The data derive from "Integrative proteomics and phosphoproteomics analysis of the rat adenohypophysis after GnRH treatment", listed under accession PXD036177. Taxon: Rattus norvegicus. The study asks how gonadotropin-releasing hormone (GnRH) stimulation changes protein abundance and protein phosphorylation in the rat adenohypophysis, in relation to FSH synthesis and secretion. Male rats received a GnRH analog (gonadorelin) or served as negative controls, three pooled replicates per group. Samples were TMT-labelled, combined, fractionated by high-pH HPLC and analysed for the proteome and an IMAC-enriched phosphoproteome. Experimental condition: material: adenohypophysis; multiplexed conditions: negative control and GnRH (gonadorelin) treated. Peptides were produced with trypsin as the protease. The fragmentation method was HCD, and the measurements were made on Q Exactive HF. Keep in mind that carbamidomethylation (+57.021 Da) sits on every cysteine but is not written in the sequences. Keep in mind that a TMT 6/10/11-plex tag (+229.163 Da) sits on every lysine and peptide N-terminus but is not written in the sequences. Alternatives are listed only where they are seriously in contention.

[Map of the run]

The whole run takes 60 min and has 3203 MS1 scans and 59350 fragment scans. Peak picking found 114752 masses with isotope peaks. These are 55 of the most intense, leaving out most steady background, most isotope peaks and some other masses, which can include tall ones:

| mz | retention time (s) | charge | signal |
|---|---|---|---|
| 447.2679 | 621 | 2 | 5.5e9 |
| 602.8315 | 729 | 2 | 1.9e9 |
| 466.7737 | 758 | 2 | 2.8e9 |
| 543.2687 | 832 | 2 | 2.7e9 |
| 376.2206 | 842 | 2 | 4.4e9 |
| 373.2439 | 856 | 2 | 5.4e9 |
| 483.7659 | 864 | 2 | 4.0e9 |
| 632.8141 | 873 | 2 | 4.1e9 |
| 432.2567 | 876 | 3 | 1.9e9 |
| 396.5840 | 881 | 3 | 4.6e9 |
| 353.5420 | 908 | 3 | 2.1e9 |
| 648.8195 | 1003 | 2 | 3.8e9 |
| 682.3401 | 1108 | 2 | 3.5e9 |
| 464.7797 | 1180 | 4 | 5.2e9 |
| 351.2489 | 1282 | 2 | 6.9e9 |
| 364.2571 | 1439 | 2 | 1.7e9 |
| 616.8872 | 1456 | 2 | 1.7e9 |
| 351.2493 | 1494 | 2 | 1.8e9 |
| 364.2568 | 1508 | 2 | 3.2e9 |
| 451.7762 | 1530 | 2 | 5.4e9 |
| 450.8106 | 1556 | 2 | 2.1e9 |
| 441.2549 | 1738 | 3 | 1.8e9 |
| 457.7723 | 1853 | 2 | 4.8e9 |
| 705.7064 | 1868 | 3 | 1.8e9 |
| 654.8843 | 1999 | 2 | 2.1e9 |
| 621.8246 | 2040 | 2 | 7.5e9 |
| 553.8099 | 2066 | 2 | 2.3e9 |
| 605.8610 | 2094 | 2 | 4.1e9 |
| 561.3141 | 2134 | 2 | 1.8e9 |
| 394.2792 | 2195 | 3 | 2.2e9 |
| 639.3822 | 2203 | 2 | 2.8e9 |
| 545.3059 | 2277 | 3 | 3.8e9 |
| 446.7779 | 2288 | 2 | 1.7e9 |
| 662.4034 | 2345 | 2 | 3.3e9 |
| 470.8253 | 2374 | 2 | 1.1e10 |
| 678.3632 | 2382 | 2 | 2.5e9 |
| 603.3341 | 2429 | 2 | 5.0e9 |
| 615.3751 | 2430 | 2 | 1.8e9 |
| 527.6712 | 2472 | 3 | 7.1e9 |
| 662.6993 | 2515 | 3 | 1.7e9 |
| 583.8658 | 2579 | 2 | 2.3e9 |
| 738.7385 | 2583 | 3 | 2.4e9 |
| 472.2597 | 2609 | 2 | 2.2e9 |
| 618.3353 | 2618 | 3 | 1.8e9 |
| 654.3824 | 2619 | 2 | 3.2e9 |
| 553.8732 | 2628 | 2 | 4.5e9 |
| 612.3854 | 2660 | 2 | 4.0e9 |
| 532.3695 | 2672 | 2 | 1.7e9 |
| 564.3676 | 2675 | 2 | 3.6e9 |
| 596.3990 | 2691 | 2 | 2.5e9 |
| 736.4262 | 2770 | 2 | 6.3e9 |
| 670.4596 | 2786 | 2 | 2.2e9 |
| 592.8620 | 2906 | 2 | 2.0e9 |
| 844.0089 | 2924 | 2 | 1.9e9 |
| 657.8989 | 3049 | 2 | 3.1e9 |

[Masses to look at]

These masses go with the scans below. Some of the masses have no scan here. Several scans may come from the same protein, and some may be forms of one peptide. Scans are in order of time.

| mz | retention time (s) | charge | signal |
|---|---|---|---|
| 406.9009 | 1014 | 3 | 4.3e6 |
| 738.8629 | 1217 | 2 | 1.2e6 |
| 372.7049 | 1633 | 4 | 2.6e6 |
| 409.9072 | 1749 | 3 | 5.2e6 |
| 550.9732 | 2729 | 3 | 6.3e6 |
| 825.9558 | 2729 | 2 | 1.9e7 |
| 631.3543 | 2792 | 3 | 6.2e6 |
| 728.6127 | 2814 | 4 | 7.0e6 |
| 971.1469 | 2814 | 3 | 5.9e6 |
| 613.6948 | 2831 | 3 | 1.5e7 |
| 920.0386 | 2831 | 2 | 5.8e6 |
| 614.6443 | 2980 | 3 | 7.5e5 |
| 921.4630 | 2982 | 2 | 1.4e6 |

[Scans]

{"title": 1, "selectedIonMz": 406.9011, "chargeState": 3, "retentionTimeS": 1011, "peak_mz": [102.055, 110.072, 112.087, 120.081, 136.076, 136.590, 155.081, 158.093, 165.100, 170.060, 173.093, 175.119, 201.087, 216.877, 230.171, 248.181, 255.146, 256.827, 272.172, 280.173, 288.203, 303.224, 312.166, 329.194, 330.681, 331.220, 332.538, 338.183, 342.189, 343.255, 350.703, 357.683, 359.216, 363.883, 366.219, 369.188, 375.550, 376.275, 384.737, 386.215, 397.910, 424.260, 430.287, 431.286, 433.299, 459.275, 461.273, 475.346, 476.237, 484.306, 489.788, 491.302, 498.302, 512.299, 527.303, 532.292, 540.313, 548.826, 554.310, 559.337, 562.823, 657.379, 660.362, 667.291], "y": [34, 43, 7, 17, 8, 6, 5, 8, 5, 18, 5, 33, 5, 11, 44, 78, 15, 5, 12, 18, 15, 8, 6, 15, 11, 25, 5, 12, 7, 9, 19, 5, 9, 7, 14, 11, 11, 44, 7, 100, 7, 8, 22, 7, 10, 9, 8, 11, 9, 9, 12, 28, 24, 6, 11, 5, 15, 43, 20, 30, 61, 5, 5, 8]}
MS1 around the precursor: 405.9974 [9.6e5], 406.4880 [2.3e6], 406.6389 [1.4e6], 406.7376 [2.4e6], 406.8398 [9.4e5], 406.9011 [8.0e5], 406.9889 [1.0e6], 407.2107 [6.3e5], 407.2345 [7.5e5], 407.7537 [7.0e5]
ID: EAVMEVRR [weak]
From: Sec1 family domain containing 2 (Scfd2, Q5U2R9), if the peptide is right
Peak labels: y1+ at 175.119, y2+ at 331.220, y3+ at 430.287, y4+ at 559.337, y4++ at 280.173, b1+ at 359.216, b4+ at 660.362, y1-NH3+ at 158.093, y6-H2O++ at 386.215, immonium E at 102.055, immonium R-NH3 at 112.087, tag ion at 230.171

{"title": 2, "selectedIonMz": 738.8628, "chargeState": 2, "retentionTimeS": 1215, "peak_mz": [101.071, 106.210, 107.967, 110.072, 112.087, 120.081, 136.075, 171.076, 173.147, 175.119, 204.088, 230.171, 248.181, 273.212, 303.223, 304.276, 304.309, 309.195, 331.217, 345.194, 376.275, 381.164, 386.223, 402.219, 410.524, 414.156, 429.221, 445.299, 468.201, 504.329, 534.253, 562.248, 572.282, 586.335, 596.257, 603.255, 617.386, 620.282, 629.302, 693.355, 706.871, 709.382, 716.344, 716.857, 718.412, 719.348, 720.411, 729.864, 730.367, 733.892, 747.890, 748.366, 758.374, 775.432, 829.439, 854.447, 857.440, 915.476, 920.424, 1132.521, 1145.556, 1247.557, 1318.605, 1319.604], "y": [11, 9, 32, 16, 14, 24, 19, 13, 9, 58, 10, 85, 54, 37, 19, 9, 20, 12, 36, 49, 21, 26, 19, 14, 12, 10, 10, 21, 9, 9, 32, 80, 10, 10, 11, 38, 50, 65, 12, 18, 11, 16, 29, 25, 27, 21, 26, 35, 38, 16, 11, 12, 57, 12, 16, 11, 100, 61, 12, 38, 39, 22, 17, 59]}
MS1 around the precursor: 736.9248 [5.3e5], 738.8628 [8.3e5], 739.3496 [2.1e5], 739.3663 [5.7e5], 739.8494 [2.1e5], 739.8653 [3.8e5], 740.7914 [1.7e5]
ID: DGCPVVPCSTR [very strong]
From: Tyrosine-protein phosphatase non-receptor type 13 (Ptpn13, G3V9S3)
Peak labels: y1+ at 175.119, y5+ at 620.282, y6+ at 719.348, y8+ at 915.476, y10+ at 1132.521, b1+ at 345.194, b2+ at 402.219, b3+ at 562.248, b5+ at 758.374, b6+ at 857.440, y5-NH3+ at 603.255, a3+ at 534.253, a6+ at 829.439, parent-H2O++ at 729.864, immonium R-NH3 at 112.087, tag ion at 230.171, parent-H2O++ iso1 at 730.367

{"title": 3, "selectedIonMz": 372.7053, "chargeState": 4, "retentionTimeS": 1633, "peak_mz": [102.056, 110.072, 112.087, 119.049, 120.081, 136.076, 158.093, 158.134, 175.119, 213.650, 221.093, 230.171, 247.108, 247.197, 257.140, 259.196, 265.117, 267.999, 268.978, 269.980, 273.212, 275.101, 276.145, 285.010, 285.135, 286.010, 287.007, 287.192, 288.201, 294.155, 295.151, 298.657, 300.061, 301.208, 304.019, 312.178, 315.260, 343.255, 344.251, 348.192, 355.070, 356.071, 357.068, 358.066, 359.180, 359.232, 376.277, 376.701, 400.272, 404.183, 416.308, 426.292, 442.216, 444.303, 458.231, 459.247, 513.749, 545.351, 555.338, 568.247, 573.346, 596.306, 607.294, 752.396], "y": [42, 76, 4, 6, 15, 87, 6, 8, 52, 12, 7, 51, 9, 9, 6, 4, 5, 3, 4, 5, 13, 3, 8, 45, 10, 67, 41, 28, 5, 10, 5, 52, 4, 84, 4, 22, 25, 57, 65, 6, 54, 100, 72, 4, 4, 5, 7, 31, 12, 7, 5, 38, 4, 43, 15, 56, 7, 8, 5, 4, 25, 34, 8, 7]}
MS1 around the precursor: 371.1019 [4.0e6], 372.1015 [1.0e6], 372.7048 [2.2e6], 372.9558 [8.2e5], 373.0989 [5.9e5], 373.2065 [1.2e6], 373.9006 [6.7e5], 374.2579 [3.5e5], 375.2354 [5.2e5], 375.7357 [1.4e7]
ID: LTEYGVHFHR [very strong]
From: Tyrosine-protein phosphatase non-receptor type 13 (Ptpn13, G3V9S3)
Peak labels: y1+ at 175.119, y2+ at 312.178, y3+ at 459.247, y4+ at 596.306, y4++ at 298.657, y5++ at 348.192, y6+ at 752.396, y6++ at 376.701, y7++ at 458.231, b1+ at 343.255, b2+ at 444.303, b3+ at 573.346, y1-NH3+ at 158.093, y2-NH3+ at 295.151, y3-NH3+ at 442.216, y8-H2O++ at 513.749, b2-H2O+ at 426.292, b3-H2O+ at 555.338, a1+ at 315.260, a2+ at 416.308, a3+ at 545.351, int. YG at 221.093, int. HF-CO at 257.140, int. HF at 285.135, int. GVH at 294.155, immonium E at 102.056, immonium H at 110.072, immonium R-NH3 at 112.087, immonium F at 120.081, immonium Y at 136.076, tag ion at 230.171

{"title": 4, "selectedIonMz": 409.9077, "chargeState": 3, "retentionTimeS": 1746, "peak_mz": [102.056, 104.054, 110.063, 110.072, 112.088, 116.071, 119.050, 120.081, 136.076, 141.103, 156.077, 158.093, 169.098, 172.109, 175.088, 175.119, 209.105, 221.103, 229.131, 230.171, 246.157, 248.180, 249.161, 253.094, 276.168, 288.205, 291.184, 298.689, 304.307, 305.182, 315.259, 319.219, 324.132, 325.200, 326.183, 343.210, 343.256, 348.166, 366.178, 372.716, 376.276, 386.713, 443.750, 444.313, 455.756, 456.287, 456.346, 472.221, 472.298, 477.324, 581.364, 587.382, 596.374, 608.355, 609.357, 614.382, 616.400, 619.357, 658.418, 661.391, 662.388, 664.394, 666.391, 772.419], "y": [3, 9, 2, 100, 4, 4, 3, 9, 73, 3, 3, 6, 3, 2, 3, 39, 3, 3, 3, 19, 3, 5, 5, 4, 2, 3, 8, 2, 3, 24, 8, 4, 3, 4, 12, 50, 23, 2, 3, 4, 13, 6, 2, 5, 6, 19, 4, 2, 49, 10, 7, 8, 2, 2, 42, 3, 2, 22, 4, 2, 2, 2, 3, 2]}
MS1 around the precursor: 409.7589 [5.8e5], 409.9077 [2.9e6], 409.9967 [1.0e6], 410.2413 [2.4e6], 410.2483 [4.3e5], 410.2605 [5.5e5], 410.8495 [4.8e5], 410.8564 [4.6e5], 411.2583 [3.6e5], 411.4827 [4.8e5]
ID: LEHYLPAR [very strong]
From: Tyrosine-protein phosphatase non-receptor type 13 (Ptpn13, G3V9S3)
Peak labels: y1+ at 175.119, y2+ at 246.157, y3+ at 343.210, y3++ at 172.109, y5+ at 619.357, b1+ at 343.256, b2+ at 472.298, b3+ at 609.357, b3++ at 305.182, b4+ at 772.419, b4++ at 386.713, y1-NH3+ at 158.093, y2-NH3+ at 229.131, y3-H2O+ at 325.200, y3-NH3+ at 326.183, a1+ at 315.259, a3+ at 581.364, int. PA-CO at 141.103, int. PA at 169.098, immonium E at 102.056, immonium H at 110.072, immonium R-NH3 at 112.088, immonium Y at 136.076, tag ion at 230.171

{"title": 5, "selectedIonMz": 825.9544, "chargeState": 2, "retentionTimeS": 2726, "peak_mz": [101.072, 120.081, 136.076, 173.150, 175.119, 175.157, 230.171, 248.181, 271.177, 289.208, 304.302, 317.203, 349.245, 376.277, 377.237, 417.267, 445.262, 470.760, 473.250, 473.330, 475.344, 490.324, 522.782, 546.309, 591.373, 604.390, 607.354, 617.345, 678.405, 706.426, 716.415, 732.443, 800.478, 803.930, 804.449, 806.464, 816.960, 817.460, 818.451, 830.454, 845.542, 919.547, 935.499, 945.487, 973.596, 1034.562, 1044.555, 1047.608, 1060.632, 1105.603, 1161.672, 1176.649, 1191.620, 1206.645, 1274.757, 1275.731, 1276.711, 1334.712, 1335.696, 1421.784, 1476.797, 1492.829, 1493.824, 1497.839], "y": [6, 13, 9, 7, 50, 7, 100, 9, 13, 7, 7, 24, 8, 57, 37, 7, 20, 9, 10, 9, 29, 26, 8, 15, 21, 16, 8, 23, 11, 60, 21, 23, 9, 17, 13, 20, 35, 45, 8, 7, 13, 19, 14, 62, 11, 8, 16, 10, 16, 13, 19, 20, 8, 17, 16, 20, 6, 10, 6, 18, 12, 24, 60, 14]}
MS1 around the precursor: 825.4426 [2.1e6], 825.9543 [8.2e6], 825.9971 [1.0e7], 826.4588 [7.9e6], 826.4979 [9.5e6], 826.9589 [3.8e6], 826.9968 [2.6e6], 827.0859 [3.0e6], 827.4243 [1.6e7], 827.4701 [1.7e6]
ID: SQTAVNDVFTALR [very strong]
From: Sec1 family domain containing 2 (Scfd2, Q5U2R9)
Peak labels: y1+ at 175.119, y5+ at 607.354, y6+ at 706.426, y8+ at 935.499, y9+ at 1034.562, y10+ at 1105.603, y11+ at 1206.645, y12+ at 1334.712, b1+ at 317.203, b2+ at 445.262, b3+ at 546.309, b4+ at 617.345, b5+ at 716.415, b6+ at 830.454, b7+ at 945.487, b8+ at 1044.555, b9+ at 1191.620, b12+ at 1476.797, y2-NH3+ at 271.177, a1+ at 289.208, a2+ at 417.267, parent-H2O++ at 816.960, immonium Q at 101.072, immonium F at 120.081, tag ion at 230.171, parent-H2O++ iso1 at 817.460

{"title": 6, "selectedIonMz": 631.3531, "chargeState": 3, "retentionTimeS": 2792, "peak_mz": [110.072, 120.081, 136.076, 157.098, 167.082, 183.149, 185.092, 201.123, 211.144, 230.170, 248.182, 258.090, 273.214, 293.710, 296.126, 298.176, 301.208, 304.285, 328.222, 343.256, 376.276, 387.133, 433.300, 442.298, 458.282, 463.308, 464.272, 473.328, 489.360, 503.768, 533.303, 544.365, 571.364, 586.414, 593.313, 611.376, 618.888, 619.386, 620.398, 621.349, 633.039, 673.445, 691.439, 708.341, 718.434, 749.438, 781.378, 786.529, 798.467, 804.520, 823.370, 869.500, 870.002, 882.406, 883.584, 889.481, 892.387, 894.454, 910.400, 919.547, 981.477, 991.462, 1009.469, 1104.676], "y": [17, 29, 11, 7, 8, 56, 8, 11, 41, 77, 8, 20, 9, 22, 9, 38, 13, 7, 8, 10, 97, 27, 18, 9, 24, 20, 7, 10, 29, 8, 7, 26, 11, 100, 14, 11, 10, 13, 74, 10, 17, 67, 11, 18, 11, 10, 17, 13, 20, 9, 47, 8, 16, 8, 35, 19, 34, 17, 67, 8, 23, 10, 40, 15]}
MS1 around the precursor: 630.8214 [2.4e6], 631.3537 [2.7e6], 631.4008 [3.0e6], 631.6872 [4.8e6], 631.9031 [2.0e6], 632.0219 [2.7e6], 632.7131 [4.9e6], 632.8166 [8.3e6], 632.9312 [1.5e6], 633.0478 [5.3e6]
ID: SFEDDSVPLSPLK [very strong]
From: Gamma-adducin (Add3, Q62847)
Peak labels: y1+ at 376.276, y2+ at 489.360, y3+ at 586.414, y3++ at 293.710, y4+ at 673.445, y5+ at 786.529, y6+ at 883.584, y6++ at 442.298, b2+ at 464.272, b3+ at 593.313, b4+ at 708.341, b5+ at 823.370, b6+ at 910.400, b7+ at 1009.469, y4-H2O++ at 328.222, b6-H2O+ at 892.387, b7-H2O+ at 991.462, a6+ at 882.406, a7+ at 981.477, int. SP-CO at 157.098, int. SP-H2O at 167.082, int. PL-CO at 183.149, int. SP at 185.092, int. LS at 201.123, int. PL at 211.144, int. PLS at 298.176, immonium F at 120.081, tag ion at 230.170

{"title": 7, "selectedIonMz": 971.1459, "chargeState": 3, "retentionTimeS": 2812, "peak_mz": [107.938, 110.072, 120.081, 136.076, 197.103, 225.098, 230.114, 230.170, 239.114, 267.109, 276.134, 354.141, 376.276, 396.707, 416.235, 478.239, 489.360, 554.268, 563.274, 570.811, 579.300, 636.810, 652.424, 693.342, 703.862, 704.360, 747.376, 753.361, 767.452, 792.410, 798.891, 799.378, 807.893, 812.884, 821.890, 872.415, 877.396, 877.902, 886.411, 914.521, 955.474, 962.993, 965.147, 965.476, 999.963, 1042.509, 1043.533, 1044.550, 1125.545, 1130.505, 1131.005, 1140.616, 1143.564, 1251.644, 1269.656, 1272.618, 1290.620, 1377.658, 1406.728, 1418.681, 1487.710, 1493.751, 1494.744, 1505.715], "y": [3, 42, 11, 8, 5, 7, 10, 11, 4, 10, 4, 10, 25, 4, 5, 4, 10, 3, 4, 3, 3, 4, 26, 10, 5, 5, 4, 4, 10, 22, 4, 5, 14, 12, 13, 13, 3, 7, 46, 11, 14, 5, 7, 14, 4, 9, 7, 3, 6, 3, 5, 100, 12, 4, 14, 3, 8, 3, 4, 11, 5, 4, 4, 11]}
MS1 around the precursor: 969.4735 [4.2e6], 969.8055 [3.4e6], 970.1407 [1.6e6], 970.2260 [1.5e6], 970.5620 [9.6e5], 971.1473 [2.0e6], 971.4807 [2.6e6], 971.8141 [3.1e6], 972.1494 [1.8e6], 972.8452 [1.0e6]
ID: GEYNVYSTFQSHEPEFDYLK [very strong]
From: Serine/threonine-protein phosphatase 2A 55 kDa regulatory subunit B alpha isoform (Ppp2r2a, P36876) (or a close relative)
Peak labels: y1+ at 376.276, y2+ at 489.360, y3+ at 652.424, y4+ at 767.452, y5+ at 914.521, y7+ at 1140.616, y7++ at 570.811, y8+ at 1269.656, y9+ at 1406.728, y9++ at 703.862, y10+ at 1493.751, y10++ at 747.376, b2+ at 416.235, b3+ at 579.300, b4+ at 693.342, b5+ at 792.410, b6+ at 955.474, b7+ at 1042.509, b8+ at 1143.564, b9+ at 1290.620, b10+ at 1418.681, b11+ at 1505.715, b12++ at 821.890, b13++ at 886.411, b17++ at 1130.505, y8-H2O+ at 1251.644, b8-H2O+ at 1125.545, b9-H2O+ at 1272.618, b11-H2O+ at 1487.710, b12-H2O++ at 812.884, b13-NH3++ at 877.902, parent-H2O+++ at 965.147, parent-NH3+++ at 965.476, int. SH-CO at 197.103, int. SH at 225.098, int. HE-CO at 239.114, int. HE at 267.109, int. FQ at 276.134, int. SHE at 354.141, immonium H at 110.072, immonium F at 120.081, immonium Y at 136.076, tag ion at 230.170, y9++ iso1 at 704.360, b17++ iso1 at 1131.005, y10+ iso1 at 1494.744

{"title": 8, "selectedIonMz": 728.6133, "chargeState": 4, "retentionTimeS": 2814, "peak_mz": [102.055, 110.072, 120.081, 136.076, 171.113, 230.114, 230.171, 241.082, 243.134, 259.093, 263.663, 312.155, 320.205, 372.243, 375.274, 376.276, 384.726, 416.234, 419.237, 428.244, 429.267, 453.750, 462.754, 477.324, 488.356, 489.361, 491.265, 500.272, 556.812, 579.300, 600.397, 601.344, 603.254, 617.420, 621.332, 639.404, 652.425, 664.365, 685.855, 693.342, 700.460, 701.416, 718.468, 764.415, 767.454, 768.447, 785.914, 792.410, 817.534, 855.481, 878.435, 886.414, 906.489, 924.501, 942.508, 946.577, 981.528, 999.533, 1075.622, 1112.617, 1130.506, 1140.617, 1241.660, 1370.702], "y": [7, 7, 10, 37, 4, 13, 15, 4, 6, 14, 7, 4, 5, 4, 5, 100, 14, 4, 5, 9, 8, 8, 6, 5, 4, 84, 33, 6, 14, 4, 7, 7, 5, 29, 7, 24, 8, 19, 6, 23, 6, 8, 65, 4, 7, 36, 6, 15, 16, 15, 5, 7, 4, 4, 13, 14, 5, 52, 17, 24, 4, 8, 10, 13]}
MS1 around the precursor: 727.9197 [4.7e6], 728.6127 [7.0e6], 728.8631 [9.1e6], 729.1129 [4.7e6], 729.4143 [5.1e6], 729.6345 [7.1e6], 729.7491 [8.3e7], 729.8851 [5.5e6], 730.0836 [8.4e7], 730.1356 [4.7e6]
The same neutral mass as scan 7, at another charge and at about the same time. Recurring here: scan 7's b5+, b13++, b17++, y1+, y2+, y3+, y4+ and y7+.
ID: GEYNVYSTFQSHEPEFDYLK [strong]
From: Serine/threonine-protein phosphatase 2A 55 kDa regulatory subunit B alpha isoform (Ppp2r2a, P36876) (or a close relative)
Peak labels: y1+ at 376.276, y2+ at 489.361, y3+ at 652.425, y4+ at 767.454, y7+ at 1140.617, b2+ at 416.234, b3+ at 579.300, b4+ at 693.342, b5+ at 792.410, b13++ at 886.414, b17++ at 1130.506, a5+ at 764.415, immonium E at 102.055, immonium H at 110.072, immonium F at 120.081, immonium Y at 136.076, tag ion at 230.171

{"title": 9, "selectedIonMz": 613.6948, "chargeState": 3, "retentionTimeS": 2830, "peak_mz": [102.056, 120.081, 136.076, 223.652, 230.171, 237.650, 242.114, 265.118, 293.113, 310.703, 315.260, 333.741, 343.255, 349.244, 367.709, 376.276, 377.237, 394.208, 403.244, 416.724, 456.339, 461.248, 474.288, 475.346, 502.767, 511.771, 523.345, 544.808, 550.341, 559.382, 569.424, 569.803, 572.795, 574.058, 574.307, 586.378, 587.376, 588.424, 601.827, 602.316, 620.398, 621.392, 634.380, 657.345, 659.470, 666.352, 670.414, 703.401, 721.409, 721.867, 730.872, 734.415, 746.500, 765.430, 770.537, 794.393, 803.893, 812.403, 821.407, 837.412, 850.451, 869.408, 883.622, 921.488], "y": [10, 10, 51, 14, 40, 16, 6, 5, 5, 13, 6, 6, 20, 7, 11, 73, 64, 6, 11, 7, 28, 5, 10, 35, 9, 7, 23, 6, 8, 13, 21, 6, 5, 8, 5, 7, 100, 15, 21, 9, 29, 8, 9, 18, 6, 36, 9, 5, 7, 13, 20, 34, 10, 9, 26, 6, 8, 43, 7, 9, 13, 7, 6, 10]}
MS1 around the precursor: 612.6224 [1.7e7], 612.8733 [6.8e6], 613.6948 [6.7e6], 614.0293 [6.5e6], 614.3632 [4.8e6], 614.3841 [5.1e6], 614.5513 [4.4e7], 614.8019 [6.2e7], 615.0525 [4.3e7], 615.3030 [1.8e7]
ID: GLSFSEATASALVK [very strong]
From: Gamma-adducin (Add3, Q62847)
Peak labels: y1+ at 376.276, y2+ at 475.346, y3+ at 588.424, y4+ at 659.470, y5+ at 746.500, b4+ at 634.380, b5+ at 721.409, b6+ at 850.451, b7+ at 921.488, b5-H2O+ at 703.401, immonium E at 102.056, immonium F at 120.081, tag ion at 230.171

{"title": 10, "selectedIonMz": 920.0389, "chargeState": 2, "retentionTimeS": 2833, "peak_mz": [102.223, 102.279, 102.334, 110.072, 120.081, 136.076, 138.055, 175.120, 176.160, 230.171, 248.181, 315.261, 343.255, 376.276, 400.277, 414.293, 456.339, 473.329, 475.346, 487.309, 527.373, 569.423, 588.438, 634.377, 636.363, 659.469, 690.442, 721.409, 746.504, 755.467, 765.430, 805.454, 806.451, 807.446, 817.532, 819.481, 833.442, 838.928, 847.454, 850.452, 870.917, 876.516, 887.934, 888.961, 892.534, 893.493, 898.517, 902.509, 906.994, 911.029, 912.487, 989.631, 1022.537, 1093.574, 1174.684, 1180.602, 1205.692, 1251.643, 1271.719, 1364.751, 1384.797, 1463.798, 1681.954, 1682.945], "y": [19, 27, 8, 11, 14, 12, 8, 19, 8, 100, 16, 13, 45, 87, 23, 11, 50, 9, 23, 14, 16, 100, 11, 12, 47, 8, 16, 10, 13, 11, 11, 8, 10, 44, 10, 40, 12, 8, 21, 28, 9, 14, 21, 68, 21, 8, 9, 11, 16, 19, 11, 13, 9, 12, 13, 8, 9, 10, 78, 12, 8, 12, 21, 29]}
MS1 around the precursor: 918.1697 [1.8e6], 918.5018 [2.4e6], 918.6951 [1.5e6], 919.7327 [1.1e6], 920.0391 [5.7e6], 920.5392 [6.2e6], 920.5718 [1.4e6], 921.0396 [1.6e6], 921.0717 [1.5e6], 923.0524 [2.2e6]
The same neutral mass as scan 9, at another charge and at about the same time. Recurring here: scan 9's b4+, b5+, b6+, y1+, y2+, y4+ and y5+.
ID: GLSFSEATASALVK [very strong]
From: Gamma-adducin (Add3, Q62847)
Peak labels: y1+ at 376.276, y2+ at 475.346, y4+ at 659.469, y5+ at 746.504, y6+ at 817.532, y10+ at 1205.692, b2+ at 400.277, b3+ at 487.309, b4+ at 634.377, b5+ at 721.409, b6+ at 850.452, b8+ at 1022.537, b9+ at 1093.574, b10+ at 1180.602, b11+ at 1251.643, b13+ at 1463.798, parent-H2O++ at 911.029, immonium F at 120.081, tag ion at 230.171

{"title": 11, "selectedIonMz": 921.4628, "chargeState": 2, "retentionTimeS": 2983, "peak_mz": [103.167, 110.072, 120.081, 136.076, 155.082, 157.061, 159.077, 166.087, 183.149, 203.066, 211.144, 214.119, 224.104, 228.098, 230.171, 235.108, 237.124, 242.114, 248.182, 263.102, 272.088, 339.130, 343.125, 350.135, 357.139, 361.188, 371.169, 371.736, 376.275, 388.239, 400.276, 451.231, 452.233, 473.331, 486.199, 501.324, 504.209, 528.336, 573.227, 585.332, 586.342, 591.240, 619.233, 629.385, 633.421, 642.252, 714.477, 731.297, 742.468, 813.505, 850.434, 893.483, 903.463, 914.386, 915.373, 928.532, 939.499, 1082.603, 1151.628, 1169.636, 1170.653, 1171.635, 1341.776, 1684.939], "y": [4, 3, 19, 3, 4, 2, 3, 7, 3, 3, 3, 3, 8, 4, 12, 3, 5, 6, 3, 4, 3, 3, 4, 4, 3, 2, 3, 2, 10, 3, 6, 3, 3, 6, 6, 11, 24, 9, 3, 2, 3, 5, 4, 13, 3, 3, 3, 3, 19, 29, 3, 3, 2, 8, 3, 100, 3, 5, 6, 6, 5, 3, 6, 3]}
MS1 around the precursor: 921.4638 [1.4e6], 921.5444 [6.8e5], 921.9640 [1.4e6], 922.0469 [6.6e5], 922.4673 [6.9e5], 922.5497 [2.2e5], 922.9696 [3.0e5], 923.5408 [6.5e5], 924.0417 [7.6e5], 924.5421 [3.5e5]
ID: GIQTLADPGSFDSSAF [very strong]
From: COMM domain-containing protein 3 (Commd3, Q6P9U3)
Peak labels: y1+ at 166.087, y2+ at 237.124, y9+ at 914.386, b2+ at 400.276, b3+ at 528.336, b4+ at 629.385, b5+ at 742.468, b6+ at 813.505, b7+ at 928.532, b9+ at 1082.603, b10+ at 1169.636, b10-H2O+ at 1151.628, a5+ at 714.477, int. PG at 155.082, int. SA at 159.077, int. DS at 203.066, int. PGS-H2O at 224.104, int. SF at 235.108, int. PGS at 242.114, int. FD at 263.102, int. SFD at 350.135, int. DPGS at 357.139, int. PGSFD at 504.209, int. PGSFDS at 591.240, immonium F at 120.081, tag ion at 230.171

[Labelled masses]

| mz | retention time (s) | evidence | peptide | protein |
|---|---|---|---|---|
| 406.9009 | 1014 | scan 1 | EAVMEVRR (only a guess) | Scfd2, if the peptide is right |
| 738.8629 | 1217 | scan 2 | DGCPVVPCSTR | Ptpn13 |
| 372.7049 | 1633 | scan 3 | LTEYGVHFHR | Ptpn13 |
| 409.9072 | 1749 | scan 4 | LEHYLPAR | Ptpn13 |
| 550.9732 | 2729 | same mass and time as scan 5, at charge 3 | SQTAVNDVFTALR | Scfd2 |
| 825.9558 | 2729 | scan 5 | SQTAVNDVFTALR | Scfd2 |
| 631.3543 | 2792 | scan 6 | SFEDDSVPLSPLK | Add3 |
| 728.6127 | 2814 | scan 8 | GEYNVYSTFQSHEPEFDYLK | Ppp2r2a (or a close relative) |
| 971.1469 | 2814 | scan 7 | GEYNVYSTFQSHEPEFDYLK | Ppp2r2a (or a close relative) |
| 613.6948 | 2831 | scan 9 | GLSFSEATASALVK | Add3 |
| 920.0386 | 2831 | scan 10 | GLSFSEATASALVK | Add3 |
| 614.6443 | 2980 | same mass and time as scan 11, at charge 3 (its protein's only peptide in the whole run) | GIQTLADPGSFDSSAF | Commd3 (rests on one peptide) |
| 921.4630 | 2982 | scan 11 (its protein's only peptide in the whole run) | GIQTLADPGSFDSSAF | Commd3 (rests on one peptide) |

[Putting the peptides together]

- Scans 2, 3 and 4: 3 peptides of Tyrosine-protein phosphatase non-receptor type 13 (Ptpn13, G3V9S3). These scans cover residues 719-726, 766-775 and 1948-1958 of its 2460 residues.
- Scans 6, 9 and 10: 2 peptides of Gamma-adducin (Add3, Q62847). These scans cover residues 178-191 and 414-426 of its 705 residues.